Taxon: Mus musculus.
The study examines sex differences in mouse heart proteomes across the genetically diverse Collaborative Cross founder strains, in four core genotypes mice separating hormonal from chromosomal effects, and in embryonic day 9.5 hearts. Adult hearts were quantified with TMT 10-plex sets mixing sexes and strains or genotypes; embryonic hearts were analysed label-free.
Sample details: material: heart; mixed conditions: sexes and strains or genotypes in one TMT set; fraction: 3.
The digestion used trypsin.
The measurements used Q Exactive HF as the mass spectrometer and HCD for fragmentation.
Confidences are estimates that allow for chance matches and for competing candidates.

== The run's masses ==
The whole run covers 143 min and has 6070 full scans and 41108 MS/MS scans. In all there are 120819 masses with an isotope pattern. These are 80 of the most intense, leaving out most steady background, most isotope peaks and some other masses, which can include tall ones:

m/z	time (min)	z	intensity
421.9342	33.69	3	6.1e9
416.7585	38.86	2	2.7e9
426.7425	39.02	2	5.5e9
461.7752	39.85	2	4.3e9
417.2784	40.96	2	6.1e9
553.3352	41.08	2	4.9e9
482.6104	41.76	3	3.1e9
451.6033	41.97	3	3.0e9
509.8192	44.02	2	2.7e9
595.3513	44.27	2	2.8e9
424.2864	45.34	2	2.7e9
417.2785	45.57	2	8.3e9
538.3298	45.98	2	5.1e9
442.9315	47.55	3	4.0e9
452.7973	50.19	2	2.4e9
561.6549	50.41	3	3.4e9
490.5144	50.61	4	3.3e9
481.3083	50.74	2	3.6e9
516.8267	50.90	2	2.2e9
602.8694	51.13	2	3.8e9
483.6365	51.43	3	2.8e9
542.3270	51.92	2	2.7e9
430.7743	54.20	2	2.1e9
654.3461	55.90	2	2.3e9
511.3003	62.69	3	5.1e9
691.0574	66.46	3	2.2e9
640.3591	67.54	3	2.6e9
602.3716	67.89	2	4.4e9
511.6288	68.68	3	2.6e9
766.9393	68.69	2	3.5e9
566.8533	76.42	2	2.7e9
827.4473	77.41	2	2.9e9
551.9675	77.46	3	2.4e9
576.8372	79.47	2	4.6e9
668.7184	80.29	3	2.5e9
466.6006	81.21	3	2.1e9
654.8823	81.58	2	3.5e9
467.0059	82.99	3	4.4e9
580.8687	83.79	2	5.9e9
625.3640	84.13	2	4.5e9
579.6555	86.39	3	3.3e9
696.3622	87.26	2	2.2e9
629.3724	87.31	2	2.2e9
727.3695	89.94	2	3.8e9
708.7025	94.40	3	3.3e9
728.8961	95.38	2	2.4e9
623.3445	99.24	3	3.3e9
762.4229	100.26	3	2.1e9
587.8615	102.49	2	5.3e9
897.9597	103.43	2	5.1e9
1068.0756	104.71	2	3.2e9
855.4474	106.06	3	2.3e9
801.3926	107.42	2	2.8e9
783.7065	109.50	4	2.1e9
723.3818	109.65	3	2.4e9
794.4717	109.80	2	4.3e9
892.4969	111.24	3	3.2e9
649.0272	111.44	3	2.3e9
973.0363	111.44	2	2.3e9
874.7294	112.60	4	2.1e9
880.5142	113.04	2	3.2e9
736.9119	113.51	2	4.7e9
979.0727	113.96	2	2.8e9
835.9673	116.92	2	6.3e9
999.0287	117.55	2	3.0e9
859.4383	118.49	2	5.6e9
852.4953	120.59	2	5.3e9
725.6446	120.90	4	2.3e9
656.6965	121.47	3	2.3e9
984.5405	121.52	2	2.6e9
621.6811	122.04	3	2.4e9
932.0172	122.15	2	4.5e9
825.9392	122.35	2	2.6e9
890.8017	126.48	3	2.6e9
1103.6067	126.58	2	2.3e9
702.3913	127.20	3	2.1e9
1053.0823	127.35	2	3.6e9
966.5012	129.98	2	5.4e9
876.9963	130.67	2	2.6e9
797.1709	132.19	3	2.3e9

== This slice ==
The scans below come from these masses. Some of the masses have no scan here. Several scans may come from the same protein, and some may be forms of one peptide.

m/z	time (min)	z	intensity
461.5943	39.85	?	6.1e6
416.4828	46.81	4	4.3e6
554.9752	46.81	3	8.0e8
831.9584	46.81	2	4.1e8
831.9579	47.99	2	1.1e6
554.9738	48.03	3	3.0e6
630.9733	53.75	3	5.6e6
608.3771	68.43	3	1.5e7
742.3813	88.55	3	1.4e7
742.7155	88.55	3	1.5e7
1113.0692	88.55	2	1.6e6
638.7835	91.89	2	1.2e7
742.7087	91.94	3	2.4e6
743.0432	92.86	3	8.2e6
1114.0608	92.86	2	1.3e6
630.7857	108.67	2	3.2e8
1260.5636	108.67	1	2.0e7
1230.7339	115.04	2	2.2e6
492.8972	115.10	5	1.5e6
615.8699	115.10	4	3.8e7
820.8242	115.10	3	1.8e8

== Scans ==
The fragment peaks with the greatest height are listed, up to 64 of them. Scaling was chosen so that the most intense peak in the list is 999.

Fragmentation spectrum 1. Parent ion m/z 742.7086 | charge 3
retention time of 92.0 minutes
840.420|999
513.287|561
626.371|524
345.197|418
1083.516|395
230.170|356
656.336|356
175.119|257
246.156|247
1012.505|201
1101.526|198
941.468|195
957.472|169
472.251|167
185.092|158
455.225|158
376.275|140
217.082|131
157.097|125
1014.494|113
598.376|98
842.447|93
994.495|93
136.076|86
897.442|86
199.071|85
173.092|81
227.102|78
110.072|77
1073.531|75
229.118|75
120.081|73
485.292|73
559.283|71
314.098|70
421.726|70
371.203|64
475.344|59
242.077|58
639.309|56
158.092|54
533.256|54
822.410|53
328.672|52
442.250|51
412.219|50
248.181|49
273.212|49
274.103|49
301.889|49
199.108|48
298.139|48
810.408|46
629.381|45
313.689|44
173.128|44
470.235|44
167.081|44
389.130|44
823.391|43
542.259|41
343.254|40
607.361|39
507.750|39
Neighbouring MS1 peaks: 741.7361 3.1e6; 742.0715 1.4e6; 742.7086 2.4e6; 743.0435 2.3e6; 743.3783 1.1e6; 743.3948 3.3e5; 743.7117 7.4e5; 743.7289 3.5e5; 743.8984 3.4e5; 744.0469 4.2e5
Top hit: (tmt)-DPALDTN(deam)GSLATPSPSPEAR [near certain, 99%]
Marked peaks: {"175.119": "y1", "246.156": "y2", "472.251": "y4", "559.283": "y5", "656.336": "y6", "328.672": "y6²⁺", "840.420": "y8", "941.468": "y9", "1012.505": "y10", "345.197": "b1", "442.250": "b2", "513.287": "b3", "626.371": "b4", "842.447": "b6", "957.472": "b7", "1014.494": "b8", "1101.526": "b9", "158.092": "y1-NH3", "455.225": "y4-NH3", "542.259": "y5-NH3", "639.309": "y6-NH3", "822.410": "y8-H2O", "823.391": "y8-NH3", "994.495": "y10-H2O", "1083.516": "b9-H2O", "485.292": "a3", "598.376": "a4", "1073.531": "a9", "157.097": "PS-CO internal", "167.081": "PS-H2O internal", "173.092": "AT internal", "185.092": "PS internal", "199.071": "DT-H2O internal", "199.108": "TP internal", "217.082": "DT internal", "227.102": "PE internal", "229.118": "LD internal", "274.103": "TN(deam)G internal", "298.139": "PEA internal", "389.130": "DTN(deam)G internal", "230.170": "tag ion"}

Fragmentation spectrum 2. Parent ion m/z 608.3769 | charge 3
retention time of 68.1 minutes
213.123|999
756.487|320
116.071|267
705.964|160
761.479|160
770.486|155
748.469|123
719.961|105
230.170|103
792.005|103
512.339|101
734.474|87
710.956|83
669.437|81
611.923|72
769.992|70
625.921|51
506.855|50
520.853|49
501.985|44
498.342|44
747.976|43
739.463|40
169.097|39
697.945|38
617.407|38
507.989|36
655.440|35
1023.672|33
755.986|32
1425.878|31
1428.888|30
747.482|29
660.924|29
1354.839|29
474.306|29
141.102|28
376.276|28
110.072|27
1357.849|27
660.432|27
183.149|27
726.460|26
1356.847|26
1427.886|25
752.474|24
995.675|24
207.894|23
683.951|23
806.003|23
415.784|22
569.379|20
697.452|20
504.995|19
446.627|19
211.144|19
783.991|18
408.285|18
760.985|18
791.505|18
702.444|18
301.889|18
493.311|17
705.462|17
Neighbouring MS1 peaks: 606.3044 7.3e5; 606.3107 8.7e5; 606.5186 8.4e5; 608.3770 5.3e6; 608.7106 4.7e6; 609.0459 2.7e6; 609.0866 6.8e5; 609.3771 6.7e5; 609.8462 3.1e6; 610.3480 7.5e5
Top hit: (tmt)-SK(tmt)RPIPISTTAPP [near certain, 99%]
Marked peaks: {"116.071": "y1", "213.123": "y2", "415.784": "b3²⁺", "520.853": "b5²⁺", "569.379": "b6²⁺", "625.921": "b7²⁺", "669.437": "b8²⁺", "719.961": "b9²⁺", "770.486": "b10²⁺", "806.003": "b11²⁺", "1023.672": "b5-NH3", "512.339": "b5-NH3²⁺", "617.407": "b7-NH3²⁺", "660.432": "b8-H2O²⁺", "660.924": "b8-NH3²⁺", "710.956": "b9-H2O²⁺", "761.479": "b10-H2O²⁺", "141.102": "AP-CO internal", "169.097": "AP internal", "183.149": "PI-CO internal", "211.144": "PI internal", "230.170": "tag ion"}

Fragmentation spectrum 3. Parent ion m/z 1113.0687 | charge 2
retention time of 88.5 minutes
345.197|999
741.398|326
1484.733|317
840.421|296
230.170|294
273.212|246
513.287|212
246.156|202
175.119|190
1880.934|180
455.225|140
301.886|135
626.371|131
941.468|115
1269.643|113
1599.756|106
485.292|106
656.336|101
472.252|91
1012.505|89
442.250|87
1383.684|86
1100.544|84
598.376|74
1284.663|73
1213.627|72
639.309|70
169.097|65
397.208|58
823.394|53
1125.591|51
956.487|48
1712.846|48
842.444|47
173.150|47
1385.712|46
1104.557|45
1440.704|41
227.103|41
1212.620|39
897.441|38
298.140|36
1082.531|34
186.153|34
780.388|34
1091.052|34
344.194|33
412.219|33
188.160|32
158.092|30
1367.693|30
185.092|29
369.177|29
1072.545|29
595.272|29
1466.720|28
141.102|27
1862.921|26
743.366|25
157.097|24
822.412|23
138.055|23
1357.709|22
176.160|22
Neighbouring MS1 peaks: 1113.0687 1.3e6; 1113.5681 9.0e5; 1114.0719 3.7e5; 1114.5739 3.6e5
Compared with scan 1, this peptide measures about 0.98 Da lighter. The peaks in common include scan 1's b6, y1, y2, y4, y6, y8, y9 and y10. Moved by the same mass: that scan's b7 to 956.487, b9 to 1100.544.
Top hit: (tmt)-DPALDTNGSLATPSPSPEAR [near certain, 99%]
Marked peaks: {"175.119": "y1", "246.156": "y2", "472.252": "y4", "656.336": "y6", "743.366": "y7", "840.421": "y8", "941.468": "y9", "1012.505": "y10", "1125.591": "y11", "1212.620": "y12", "1269.643": "y13", "1383.684": "y14", "1484.733": "y15", "1599.756": "y16", "1712.846": "y17", "1880.934": "y19", "345.197": "b1", "442.250": "b2", "513.287": "b3", "626.371": "b4", "741.398": "b5", "842.444": "b6", "956.487": "b7", "1100.544": "b9", "1213.627": "b10", "1284.663": "b11", "1385.712": "b12", "158.092": "y1-NH3", "455.225": "y4-NH3", "639.309": "y6-NH3", "822.412": "y8-H2O", "823.394": "y8-NH3", "1466.720": "y15-H2O", "1862.921": "y19-H2O", "1082.531": "b9-H2O", "1367.693": "b12-H2O", "485.292": "a3", "598.376": "a4", "1072.545": "a9", "1357.709": "a12", "1104.557": "parent-NH3²⁺", "141.102": "PA-CO internal", "157.097": "PS-CO internal", "169.097": "PA internal", "185.092": "PS internal", "227.103": "PE internal", "298.140": "PEA internal", "369.177": "PSPS internal", "397.208": "PALD internal", "595.272": "PSPSPE internal", "230.170": "tag ion"}

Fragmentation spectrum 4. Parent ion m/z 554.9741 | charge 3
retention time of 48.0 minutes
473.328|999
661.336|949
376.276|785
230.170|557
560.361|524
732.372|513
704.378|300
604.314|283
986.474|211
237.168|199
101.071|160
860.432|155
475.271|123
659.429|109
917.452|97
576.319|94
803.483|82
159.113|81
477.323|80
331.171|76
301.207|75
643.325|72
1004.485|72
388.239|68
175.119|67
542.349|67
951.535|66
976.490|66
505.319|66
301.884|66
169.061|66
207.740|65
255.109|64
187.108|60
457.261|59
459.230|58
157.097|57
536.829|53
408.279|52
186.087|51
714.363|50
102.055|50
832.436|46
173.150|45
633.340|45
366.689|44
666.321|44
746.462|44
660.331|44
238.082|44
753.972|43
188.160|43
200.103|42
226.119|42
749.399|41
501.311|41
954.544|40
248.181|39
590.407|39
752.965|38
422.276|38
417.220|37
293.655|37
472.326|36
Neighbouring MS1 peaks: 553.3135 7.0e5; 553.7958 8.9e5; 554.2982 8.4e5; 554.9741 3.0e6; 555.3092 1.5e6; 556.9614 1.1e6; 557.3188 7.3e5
Top hit: (tmt)-ASSEGAQGSVSPK(tmt) [near certain, 99%]
Marked peaks: {"376.276": "y1", "473.328": "y2", "237.168": "y2²⁺", "560.361": "y3", "659.429": "y4", "746.462": "y5", "803.483": "y6", "301.207": "b1", "388.239": "b2", "475.271": "b3", "604.314": "b4", "661.336": "b5", "732.372": "b6", "860.432": "b7", "917.452": "b8", "1004.485": "b9", "542.349": "y3-H2O", "457.261": "b3-H2O", "643.325": "b5-H2O", "714.363": "b6-H2O", "986.474": "b9-H2O", "576.319": "a4", "633.340": "a5", "704.378": "a6", "832.436": "a7", "976.490": "a9", "159.113": "SV-CO internal", "186.087": "QG internal", "187.108": "SV internal", "200.103": "AQ internal", "101.071": "imm(Q)", "102.055": "imm(E)", "230.170": "tag ion"}

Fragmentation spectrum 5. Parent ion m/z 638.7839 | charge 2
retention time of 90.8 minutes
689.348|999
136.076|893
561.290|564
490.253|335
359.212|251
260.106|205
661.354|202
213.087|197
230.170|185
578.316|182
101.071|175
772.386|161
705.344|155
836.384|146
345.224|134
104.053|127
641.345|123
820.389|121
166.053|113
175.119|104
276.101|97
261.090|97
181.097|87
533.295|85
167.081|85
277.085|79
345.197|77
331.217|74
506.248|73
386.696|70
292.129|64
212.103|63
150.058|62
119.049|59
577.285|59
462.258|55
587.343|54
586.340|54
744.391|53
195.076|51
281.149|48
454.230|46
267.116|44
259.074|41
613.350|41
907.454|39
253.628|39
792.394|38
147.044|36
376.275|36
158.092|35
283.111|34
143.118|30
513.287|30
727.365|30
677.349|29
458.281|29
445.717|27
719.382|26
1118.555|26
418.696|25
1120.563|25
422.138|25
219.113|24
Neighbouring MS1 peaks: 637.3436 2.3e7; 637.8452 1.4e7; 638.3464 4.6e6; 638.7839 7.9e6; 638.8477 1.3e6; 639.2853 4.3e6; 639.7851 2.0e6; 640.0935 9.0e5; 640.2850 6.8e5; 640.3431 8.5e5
Top hit: (tmt)-EMAQM(ox)YQM [very likely, 95%]
Marked peaks: {"150.058": "y1", "359.212": "b1", "490.253": "b2", "561.290": "b3", "689.348": "b4", "836.384": "b5", "260.106": "y2-H2O", "261.090": "y2-NH3", "772.386": "b5-CH4SO", "331.217": "a1", "462.258": "a2", "533.295": "a3", "661.354": "a4", "276.101": "QM(ox) internal", "292.129": "YQ internal", "101.071": "imm(Q)", "104.053": "imm(M)", "136.076": "imm(Y)", "230.170": "tag ion"}

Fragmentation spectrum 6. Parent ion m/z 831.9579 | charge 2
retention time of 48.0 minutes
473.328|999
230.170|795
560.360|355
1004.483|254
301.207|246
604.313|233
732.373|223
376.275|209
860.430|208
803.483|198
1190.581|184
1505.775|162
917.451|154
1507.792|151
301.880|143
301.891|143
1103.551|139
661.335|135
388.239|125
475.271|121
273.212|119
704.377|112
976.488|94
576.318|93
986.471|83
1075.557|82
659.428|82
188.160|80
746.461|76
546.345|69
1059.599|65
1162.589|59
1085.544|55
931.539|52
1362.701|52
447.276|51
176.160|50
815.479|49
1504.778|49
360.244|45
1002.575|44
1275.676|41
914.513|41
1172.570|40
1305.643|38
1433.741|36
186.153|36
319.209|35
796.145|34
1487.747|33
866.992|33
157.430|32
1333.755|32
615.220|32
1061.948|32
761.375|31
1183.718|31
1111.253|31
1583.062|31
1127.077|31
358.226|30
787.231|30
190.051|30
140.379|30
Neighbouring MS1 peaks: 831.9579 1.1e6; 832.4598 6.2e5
Same neutral mass as scan 4, in a different charge state and at about the same time. The peaks in common include scan 4's b8, b9, y1, y2, y3, y4, y5 and y6.
Top hit: (tmt)-ASSEGAQGSVSPK(tmt) [near certain, 99%]
Marked peaks: {"376.275": "y1", "473.328": "y2", "560.360": "y3", "659.428": "y4", "746.461": "y5", "803.483": "y6", "931.539": "y7", "1002.575": "y8", "1059.599": "y9", "1275.676": "y11", "1362.701": "y12", "301.207": "b1", "388.239": "b2", "475.271": "b3", "604.313": "b4", "661.335": "b5", "732.373": "b6", "860.430": "b7", "917.451": "b8", "1004.483": "b9", "1103.551": "b10", "1190.581": "b11", "914.513": "y7-NH3", "986.471": "b9-H2O", "1085.544": "b10-H2O", "1172.570": "b11-H2O", "273.212": "a1", "360.244": "a2", "447.276": "a3", "576.318": "a4", "704.377": "a6", "976.488": "a9", "1075.557": "a10", "1162.589": "a11", "230.170": "tag ion"}

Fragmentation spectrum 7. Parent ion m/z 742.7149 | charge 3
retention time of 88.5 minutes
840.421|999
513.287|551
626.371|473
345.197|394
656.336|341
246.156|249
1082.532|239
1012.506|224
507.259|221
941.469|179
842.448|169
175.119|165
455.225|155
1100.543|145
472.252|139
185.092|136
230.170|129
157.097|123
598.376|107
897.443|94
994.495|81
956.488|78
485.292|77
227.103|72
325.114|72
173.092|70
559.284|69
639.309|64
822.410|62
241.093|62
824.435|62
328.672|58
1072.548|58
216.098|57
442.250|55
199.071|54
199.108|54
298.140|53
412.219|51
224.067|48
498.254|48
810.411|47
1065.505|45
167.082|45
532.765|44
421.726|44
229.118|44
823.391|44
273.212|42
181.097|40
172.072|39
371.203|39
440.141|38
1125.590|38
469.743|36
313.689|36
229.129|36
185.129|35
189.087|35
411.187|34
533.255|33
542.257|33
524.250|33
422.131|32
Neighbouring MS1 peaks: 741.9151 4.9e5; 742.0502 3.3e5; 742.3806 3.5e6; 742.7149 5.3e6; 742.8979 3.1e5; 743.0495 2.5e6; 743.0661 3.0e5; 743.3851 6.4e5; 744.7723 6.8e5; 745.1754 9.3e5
Top hit: (tmt)-DPALDTNGSLATPSPSPEAR picked at isotope +1 [near certain, 99%]
Marked peaks: {"175.119": "y1", "246.156": "y2", "472.252": "y4", "559.284": "y5", "656.336": "y6", "328.672": "y6²⁺", "840.421": "y8", "941.469": "y9", "1012.506": "y10", "1125.590": "y11", "345.197": "b1", "442.250": "b2", "513.287": "b3", "626.371": "b4", "842.448": "b6", "956.488": "b7", "1100.543": "b9", "229.129": "y2-NH3", "455.225": "y4-NH3", "542.257": "y5-NH3", "639.309": "y6-NH3", "822.410": "y8-H2O", "823.391": "y8-NH3", "994.495": "y10-H2O", "824.435": "b6-H2O", "1082.532": "b9-H2O", "485.292": "a3", "598.376": "a4", "1072.548": "a9", "157.097": "PS-CO internal", "167.082": "PS-H2O internal", "172.072": "NG internal", "173.092": "AT internal", "181.097": "TP-H2O internal", "185.092": "PS internal", "185.129": "AL internal", "199.108": "TP internal", "216.098": "TN internal", "227.103": "PE internal", "229.118": "LD internal", "298.140": "PEA internal", "411.187": "PSPE internal", "498.254": "PALDT internal", "230.170": "tag ion"}

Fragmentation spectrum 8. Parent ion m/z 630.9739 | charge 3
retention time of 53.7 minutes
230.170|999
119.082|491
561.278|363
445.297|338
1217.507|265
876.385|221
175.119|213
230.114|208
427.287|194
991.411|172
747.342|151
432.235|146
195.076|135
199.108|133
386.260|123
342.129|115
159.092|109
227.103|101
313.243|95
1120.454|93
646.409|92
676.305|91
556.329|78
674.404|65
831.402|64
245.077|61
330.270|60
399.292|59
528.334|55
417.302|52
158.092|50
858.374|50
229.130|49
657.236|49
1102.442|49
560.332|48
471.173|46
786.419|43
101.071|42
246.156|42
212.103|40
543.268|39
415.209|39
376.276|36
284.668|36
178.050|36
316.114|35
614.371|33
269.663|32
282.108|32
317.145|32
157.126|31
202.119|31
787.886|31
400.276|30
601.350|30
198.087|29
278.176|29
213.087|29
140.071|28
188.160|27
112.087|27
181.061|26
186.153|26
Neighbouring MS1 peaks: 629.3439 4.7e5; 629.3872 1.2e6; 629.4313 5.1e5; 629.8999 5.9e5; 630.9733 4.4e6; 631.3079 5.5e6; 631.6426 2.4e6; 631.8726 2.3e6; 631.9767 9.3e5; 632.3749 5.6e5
Top hit: TQSK(tmt)PEDEADEWAR [near certain, 99%]
Marked peaks: {"175.119": "y1", "246.156": "y2", "432.235": "y3", "561.278": "y4", "676.305": "y5", "747.342": "y6", "876.385": "y7", "991.411": "y8", "1120.454": "y9", "1217.507": "y10", "787.886": "y11²⁺", "831.402": "y12²⁺", "230.114": "b2", "317.145": "b3", "674.404": "b4", "158.092": "y1-NH3", "229.130": "y2-NH3", "415.209": "y3-NH3", "543.268": "y4-H2O", "858.374": "y7-H2O", "1102.442": "y9-H2O", "212.103": "b2-H2O", "213.087": "b2-NH3", "202.119": "a2", "646.409": "a4", "199.108": "PE-CO internal", "227.103": "PE internal", "245.077": "ED internal", "316.114": "DEA internal", "342.129": "PED internal", "417.302": "SK(tmt)-CO internal", "427.287": "SK(tmt)-H2O internal", "445.297": "SK(tmt) internal", "471.173": "PEDE internal", "657.236": "PEDEAD internal", "101.071": "imm(Q)", "112.087": "imm(R-NH3)", "159.092": "imm(W)", "230.170": "tag ion"}

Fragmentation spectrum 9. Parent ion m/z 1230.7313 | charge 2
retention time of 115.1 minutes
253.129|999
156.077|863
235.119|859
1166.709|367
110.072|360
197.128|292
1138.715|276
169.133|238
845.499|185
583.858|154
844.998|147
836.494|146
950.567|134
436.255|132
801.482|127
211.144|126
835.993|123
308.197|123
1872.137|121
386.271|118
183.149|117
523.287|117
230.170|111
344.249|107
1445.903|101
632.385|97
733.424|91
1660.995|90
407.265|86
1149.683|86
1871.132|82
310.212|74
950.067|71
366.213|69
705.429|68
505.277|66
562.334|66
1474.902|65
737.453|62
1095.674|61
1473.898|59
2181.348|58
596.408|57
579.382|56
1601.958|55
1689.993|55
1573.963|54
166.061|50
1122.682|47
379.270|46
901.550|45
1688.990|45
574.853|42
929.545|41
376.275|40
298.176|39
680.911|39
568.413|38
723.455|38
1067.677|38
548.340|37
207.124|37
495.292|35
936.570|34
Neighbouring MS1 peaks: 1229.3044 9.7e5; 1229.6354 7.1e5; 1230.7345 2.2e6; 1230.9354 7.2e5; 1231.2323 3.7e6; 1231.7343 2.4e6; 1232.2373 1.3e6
Top hit: (tmt)-RPIPISTTAPPIQSPLPVIPH [near certain, 99%]
Marked peaks: {"156.077": "y1", "253.129": "y2", "366.213": "y3", "562.334": "y5", "386.271": "b1", "596.408": "b3", "1095.674": "b8", "1166.709": "b9", "632.385": "b10²⁺", "680.911": "b11²⁺", "1473.898": "b12", "737.453": "b12²⁺", "1601.958": "b13", "801.482": "b13²⁺", "1688.990": "b14", "844.998": "b14²⁺", "950.067": "b16²⁺", "235.119": "y2-H2O", "579.382": "b3-NH3", "1149.683": "b9-NH3", "835.993": "b14-H2O²⁺", "568.413": "a3", "1067.677": "a8", "1138.715": "a9", "1445.903": "a12", "1573.963": "a13", "1660.995": "a14", "169.133": "PV-CO internal", "183.149": "PI-CO internal", "197.128": "PV internal", "211.144": "PI internal", "298.176": "PIS internal", "308.197": "PIP internal", "310.212": "LPV internal", "407.265": "PLPV internal", "436.255": "PPIQ internal", "523.287": "PPIQS internal", "110.072": "imm(H)", "230.170": "tag ion", "836.494": "b14-H2O²⁺ M+1", "845.499": "b14²⁺ M+1", "950.567": "b16²⁺ M+1", "1474.902": "b12 M+1", "1689.993": "b14 M+1"}

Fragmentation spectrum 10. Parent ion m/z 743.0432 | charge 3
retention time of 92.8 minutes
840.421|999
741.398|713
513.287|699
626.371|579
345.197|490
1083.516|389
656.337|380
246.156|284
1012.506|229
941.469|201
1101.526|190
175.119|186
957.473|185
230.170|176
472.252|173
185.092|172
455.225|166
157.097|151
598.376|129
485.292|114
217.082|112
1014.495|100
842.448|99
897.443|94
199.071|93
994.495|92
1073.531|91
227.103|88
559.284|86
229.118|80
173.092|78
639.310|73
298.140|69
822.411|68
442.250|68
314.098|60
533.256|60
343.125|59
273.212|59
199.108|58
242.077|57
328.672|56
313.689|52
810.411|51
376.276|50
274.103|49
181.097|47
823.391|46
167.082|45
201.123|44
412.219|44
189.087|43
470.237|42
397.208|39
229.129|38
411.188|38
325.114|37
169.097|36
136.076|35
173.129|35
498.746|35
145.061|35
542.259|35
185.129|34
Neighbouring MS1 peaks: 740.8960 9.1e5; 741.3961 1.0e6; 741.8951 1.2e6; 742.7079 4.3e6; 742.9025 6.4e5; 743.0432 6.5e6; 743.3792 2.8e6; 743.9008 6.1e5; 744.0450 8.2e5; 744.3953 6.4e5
Top hit: (tmt)-DPALDTN(deam)GSLATPSPSPEAR picked at isotope +1 [very likely, 90%]
Marked peaks: {"175.119": "y1", "246.156": "y2", "472.252": "y4", "559.284": "y5", "656.337": "y6", "328.672": "y6²⁺", "840.421": "y8", "941.469": "y9", "1012.506": "y10", "345.197": "b1", "442.250": "b2", "513.287": "b3", "626.371": "b4", "741.398": "b5", "842.448": "b6", "957.473": "b7", "1014.495": "b8", "1101.526": "b9", "229.129": "y2-NH3", "455.225": "y4-NH3", "542.259": "y5-NH3", "639.310": "y6-NH3", "822.411": "y8-H2O", "823.391": "y8-NH3", "994.495": "y10-H2O", "1083.516": "b9-H2O", "485.292": "a3", "598.376": "a4", "1073.531": "a9", "145.061": "GS internal", "157.097": "PS-CO internal", "167.082": "PS-H2O internal", "169.097": "PA internal", "173.092": "AT internal", "173.129": "SL-CO internal", "181.097": "TP-H2O internal", "185.092": "PS internal", "185.129": "AL internal", "189.087": "DT-CO internal", "199.071": "DT-H2O internal", "199.108": "TP internal", "201.123": "SL internal", "217.082": "DT internal", "227.103": "PE internal", "229.118": "LD internal", "274.103": "TN(deam)G internal", "298.140": "PEA internal", "397.208": "PALD internal", "411.188": "PSPE internal", "230.170": "tag ion"}

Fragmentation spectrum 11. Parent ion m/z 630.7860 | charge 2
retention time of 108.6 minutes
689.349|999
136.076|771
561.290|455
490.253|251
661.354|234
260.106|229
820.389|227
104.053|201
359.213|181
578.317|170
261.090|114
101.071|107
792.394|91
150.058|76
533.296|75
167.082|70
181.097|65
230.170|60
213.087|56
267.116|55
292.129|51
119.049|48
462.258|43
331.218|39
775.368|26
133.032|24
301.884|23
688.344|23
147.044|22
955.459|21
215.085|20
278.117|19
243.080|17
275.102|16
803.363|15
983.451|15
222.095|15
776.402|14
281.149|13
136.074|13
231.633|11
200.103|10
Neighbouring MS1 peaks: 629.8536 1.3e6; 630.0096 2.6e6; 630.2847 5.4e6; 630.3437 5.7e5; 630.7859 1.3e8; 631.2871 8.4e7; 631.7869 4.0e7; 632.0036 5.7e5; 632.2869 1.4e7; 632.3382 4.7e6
Relative to scan 5, this peptide measures about 16.00 Da lighter. The peaks in common include scan 5's b1, b2, b3, b4 and y1. Shifted by that mass: that scan's b5 to 820.389.
Top hit: (tmt)-EMAQMYQM [near certain, 99%]
Marked peaks: {"150.058": "y1", "278.117": "y2", "359.213": "b1", "490.253": "b2", "561.290": "b3", "689.349": "b4", "820.389": "b5", "983.451": "b6", "260.106": "y2-H2O", "261.090": "y2-NH3", "803.363": "b5-NH3", "331.218": "a1", "462.258": "a2", "533.296": "a3", "661.354": "a4", "792.394": "a5", "955.459": "a6", "200.103": "AQ internal", "292.129": "YQ internal", "101.071": "imm(Q)", "104.053": "imm(M)", "136.076": "imm(Y)", "230.170": "tag ion"}

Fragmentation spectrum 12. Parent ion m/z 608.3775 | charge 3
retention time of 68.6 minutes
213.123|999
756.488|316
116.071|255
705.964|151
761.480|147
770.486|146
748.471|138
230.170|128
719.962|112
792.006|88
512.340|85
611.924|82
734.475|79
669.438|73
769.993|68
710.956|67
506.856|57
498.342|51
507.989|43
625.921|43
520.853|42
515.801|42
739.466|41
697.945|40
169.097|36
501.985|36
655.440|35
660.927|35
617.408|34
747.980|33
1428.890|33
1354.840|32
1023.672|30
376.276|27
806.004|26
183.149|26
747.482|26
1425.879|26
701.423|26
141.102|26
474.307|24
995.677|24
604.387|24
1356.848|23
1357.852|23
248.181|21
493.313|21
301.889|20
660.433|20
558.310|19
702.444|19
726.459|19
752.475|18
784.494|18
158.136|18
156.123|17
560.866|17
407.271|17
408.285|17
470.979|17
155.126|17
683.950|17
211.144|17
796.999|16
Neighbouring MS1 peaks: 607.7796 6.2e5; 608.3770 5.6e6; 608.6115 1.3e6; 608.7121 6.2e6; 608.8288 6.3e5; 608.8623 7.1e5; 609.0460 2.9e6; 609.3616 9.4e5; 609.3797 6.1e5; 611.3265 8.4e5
The same precursor as scan 2 and at about the same time. The peaks in common include scan 2's b5²⁺, b7²⁺, b8²⁺, b9²⁺, b10²⁺, b11²⁺, y1 and y2.
Top hit: (tmt)-SK(tmt)RPIPISTTAPP [near certain, 99%]
Marked peaks: {"116.071": "y1", "213.123": "y2", "520.853": "b5²⁺", "625.921": "b7²⁺", "669.438": "b8²⁺", "719.962": "b9²⁺", "770.486": "b10²⁺", "806.004": "b11²⁺", "407.271": "b3-NH3²⁺", "1023.672": "b5-NH3", "512.340": "b5-NH3²⁺", "560.866": "b6-NH3²⁺", "617.408": "b7-NH3²⁺", "660.433": "b8-H2O²⁺", "660.927": "b8-NH3²⁺", "710.956": "b9-H2O²⁺", "761.480": "b10-H2O²⁺", "796.999": "b11-H2O²⁺", "141.102": "AP-CO internal", "169.097": "AP internal", "183.149": "PI-CO internal", "211.144": "PI internal", "230.170": "tag ion"}

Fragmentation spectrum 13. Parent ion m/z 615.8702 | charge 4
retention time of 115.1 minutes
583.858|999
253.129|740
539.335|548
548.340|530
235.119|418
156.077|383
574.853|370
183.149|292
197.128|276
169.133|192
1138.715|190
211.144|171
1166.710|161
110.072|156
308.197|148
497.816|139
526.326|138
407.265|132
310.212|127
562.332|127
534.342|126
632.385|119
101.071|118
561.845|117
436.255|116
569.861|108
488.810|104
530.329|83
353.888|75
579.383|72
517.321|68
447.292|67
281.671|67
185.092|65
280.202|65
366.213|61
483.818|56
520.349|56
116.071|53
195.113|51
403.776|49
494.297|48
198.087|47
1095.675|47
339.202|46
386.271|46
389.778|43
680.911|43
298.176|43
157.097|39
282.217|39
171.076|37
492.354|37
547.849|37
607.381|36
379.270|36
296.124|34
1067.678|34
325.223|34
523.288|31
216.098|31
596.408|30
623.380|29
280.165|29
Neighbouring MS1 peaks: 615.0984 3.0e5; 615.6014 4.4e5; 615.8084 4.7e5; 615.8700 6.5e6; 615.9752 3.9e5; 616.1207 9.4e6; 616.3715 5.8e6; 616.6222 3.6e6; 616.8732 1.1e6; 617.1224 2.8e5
Same neutral mass as scan 9, at another charge and at about the same time. Shared peaks include scan 9's b8, b9, b10²⁺, b11²⁺, y1, y2, y3 and y5.
Top hit: (tmt)-RPIPISTTAPPIQSPLPVIPH [near certain, 99%]
Marked peaks: {"156.077": "y1", "253.129": "y2", "366.213": "y3", "562.332": "y5", "281.671": "y5²⁺", "386.271": "b1", "596.408": "b3", "403.776": "b5²⁺", "447.292": "b6²⁺", "497.816": "b7²⁺", "1095.675": "b8", "548.340": "b8²⁺", "1166.710": "b9", "583.858": "b9²⁺", "632.385": "b10²⁺", "680.911": "b11²⁺", "235.119": "y2-H2O", "579.383": "b3-NH3", "488.810": "b7-H2O²⁺", "539.335": "b8-H2O²⁺", "574.853": "b9-H2O²⁺", "623.380": "b10-H2O²⁺", "1067.678": "a8", "1138.715": "a9", "157.097": "SP-CO internal", "169.133": "PV-CO internal", "183.149": "PI-CO internal", "185.092": "SP internal", "195.113": "PP internal", "197.128": "PV internal", "198.087": "QS-H2O internal", "211.144": "PI internal", "216.098": "QS internal", "280.165": "PIS-H2O internal", "298.176": "PIS internal", "308.197": "PIP internal", "310.212": "LPV internal", "339.202": "PIQ internal", "407.265": "PLPV internal", "436.255": "PPIQ internal", "520.349": "PLPVI internal", "523.288": "PPIQS internal", "101.071": "imm(Q)", "110.072": "imm(H)"}

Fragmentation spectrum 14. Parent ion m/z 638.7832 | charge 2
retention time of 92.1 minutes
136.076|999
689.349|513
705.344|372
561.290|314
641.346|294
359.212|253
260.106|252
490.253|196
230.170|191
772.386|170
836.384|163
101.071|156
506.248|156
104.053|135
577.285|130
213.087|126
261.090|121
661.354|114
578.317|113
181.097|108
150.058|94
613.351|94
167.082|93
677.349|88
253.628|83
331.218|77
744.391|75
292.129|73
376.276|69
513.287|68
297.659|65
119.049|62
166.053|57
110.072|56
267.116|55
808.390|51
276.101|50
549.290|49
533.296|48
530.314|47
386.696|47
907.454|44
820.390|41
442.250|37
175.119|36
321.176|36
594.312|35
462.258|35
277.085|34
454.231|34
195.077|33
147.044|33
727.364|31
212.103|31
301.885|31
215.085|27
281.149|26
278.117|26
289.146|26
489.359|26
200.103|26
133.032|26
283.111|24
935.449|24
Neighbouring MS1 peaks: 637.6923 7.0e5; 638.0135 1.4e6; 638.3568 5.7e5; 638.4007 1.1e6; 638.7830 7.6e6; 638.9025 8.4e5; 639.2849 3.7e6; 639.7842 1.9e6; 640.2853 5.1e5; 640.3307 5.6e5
Same precursor as scan 5. A modification may sit on another residue here, which would move the fragments between the two sites. Shared peaks include scan 5's b1, b5 and y1.
Top hit: (tmt)-EM(ox)AQMYQM [likely, 70%]; or (tmt)-EMAQM(ox)YQM [long shot, 30%]
Marked peaks for the first candidate: {"150.058": "y1", "278.117": "y2", "359.212": "b1", "506.248": "b2", "577.285": "b3", "705.344": "b4", "836.384": "b5", "260.106": "y2-H2O", "261.090": "y2-NH3", "442.250": "b2-CH4SO", "513.287": "b3-CH4SO", "641.346": "b4-CH4SO", "772.386": "b5-CH4SO", "935.449": "b6-CH4SO", "331.218": "a1", "549.290": "a3", "677.349": "a4", "808.390": "a5", "101.071": "imm(Q)", "104.053": "imm(M)", "136.076": "imm(Y)", "230.170": "tag ion"}

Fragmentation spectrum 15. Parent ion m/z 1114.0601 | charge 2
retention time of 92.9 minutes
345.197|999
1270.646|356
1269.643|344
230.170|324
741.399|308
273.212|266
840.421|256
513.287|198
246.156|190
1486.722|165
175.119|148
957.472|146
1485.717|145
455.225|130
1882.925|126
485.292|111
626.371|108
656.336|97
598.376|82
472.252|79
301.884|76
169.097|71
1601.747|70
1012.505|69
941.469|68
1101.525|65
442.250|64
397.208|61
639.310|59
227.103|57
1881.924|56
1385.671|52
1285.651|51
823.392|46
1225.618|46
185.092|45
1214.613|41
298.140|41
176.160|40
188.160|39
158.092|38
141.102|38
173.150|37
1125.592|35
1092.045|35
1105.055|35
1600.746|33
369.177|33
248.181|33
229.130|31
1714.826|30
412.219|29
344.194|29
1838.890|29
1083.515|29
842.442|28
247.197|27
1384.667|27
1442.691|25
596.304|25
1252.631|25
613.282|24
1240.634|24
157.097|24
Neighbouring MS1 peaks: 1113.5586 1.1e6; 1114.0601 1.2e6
Top hit: (tmt)-DPALDTN(deam)GSLATPSPSPEAR picked at isotope +1 [very likely, 90%]
Marked peaks: {"175.119": "y1", "246.156": "y2", "472.252": "y4", "656.336": "y6", "840.421": "y8", "941.469": "y9", "1012.505": "y10", "1125.592": "y11", "1269.643": "y13", "1384.667": "y14", "1485.717": "y15", "1600.746": "y16", "1881.924": "y19", "345.197": "b1", "442.250": "b2", "513.287": "b3", "626.371": "b4", "741.399": "b5", "842.442": "b6", "957.472": "b7", "1101.525": "b9", "1214.613": "b10", "1285.651": "b11", "158.092": "y1-NH3", "229.130": "y2-NH3", "455.225": "y4-NH3", "639.310": "y6-NH3", "823.392": "y8-NH3", "1083.515": "b9-H2O", "485.292": "a3", "598.376": "a4", "141.102": "PA-CO internal", "157.097": "PS-CO internal", "169.097": "PA internal", "185.092": "PS internal", "227.103": "PE internal", "298.140": "PEA internal", "369.177": "PSPS internal", "397.208": "PALD internal", "613.282": "PALDTN(deam) internal", "230.170": "tag ion", "1270.646": "y13 M+1", "1385.671": "y14 M+1", "1486.722": "y15 M+1", "1601.747": "y16 M+1", "1882.925": "y19 M+1"}

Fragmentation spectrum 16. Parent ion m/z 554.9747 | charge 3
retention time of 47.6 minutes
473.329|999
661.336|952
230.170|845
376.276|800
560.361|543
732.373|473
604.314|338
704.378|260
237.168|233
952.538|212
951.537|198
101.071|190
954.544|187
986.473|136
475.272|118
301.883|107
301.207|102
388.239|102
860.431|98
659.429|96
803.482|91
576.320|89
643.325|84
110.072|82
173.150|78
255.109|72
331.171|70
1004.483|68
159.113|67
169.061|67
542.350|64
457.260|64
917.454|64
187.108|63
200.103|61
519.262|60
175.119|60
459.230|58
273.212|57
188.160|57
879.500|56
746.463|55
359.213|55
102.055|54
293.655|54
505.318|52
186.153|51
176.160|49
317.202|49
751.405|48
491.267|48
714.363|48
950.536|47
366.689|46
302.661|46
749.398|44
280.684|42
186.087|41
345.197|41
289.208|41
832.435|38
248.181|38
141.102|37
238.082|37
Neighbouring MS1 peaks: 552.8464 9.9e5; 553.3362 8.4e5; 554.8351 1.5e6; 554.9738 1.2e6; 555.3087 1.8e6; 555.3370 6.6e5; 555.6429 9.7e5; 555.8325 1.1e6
The same neutral mass as scan 6, at another charge and at about the same time. Shared peaks include scan 6's b8, b9, y1, y2, y3, y4, y5 and y6.
Top hit: (tmt)-ASSEGAQGSVSPK(tmt) [near certain, 99%]
Marked peaks: {"376.276": "y1", "473.329": "y2", "237.168": "y2²⁺", "560.361": "y3", "280.684": "y3²⁺", "659.429": "y4", "746.463": "y5", "803.482": "y6", "301.207": "b1", "388.239": "b2", "475.272": "b3", "604.314": "b4", "661.336": "b5", "732.373": "b6", "860.431": "b7", "917.454": "b8", "1004.483": "b9", "542.350": "y3-H2O", "457.260": "b3-H2O", "643.325": "b5-H2O", "714.363": "b6-H2O", "986.473": "b9-H2O", "273.212": "a1", "576.320": "a4", "704.378": "a6", "832.435": "a7", "159.113": "SV-CO internal", "186.087": "QG internal", "187.108": "SV internal", "200.103": "AQ internal", "101.071": "imm(Q)", "102.055": "imm(E)", "230.170": "tag ion"}

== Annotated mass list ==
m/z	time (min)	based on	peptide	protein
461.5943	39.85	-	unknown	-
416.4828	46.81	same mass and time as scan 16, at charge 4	(tmt)-ASSEGAQGSVSPK(tmt)	Ldb3
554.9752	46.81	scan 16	(tmt)-ASSEGAQGSVSPK(tmt)	Ldb3
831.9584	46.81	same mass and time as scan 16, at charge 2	(tmt)-ASSEGAQGSVSPK(tmt)	Ldb3
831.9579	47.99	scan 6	(tmt)-ASSEGAQGSVSPK(tmt)	Ldb3
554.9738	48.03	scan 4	(tmt)-ASSEGAQGSVSPK(tmt)	Ldb3
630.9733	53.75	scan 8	TQSK(tmt)PEDEADEWAR	Ldb3
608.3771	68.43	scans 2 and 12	(tmt)-SK(tmt)RPIPISTTAPP	Ldb3
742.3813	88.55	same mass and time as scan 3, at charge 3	(tmt)-DPALDTNGSLATPSPSPEAR	Ldb3
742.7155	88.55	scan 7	(tmt)-DPALDTNGSLATPSPSPEAR picked at isotope +1	Ldb3
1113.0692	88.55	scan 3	(tmt)-DPALDTNGSLATPSPSPEAR	Ldb3
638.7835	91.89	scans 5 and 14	(tmt)-EMAQM(ox)YQM	Ldb3
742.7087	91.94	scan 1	(tmt)-DPALDTN(deam)GSLATPSPSPEAR	Ldb3
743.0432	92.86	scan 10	(tmt)-DPALDTN(deam)GSLATPSPSPEAR picked at isotope +1	Ldb3
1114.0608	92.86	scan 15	(tmt)-DPALDTN(deam)GSLATPSPSPEAR picked at isotope +1	Ldb3
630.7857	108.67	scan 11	(tmt)-EMAQMYQM	Ldb3
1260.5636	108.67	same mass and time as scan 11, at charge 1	(tmt)-EMAQMYQM	Ldb3
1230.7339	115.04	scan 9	(tmt)-RPIPISTTAPPIQSPLPVIPH	Ldb3
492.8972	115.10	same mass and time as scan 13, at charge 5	(tmt)-RPIPISTTAPPIQSPLPVIPH	Ldb3
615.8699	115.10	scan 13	(tmt)-RPIPISTTAPPIQSPLPVIPH	Ldb3
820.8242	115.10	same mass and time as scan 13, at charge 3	(tmt)-RPIPISTTAPPIQSPLPVIPH	Ldb3

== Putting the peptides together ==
- Scans 1, 2, 3, 4, 5, 6, 7, 8, 9, 10, 11, 12, 13, 14, 15 and 16: 6 peptides of LIM domain-binding protein 3 (Ldb3, Q9JKS4). These scans cover residues 83-105, 108-127, 169-181, 206-213 and 249-262 of its 723 residues.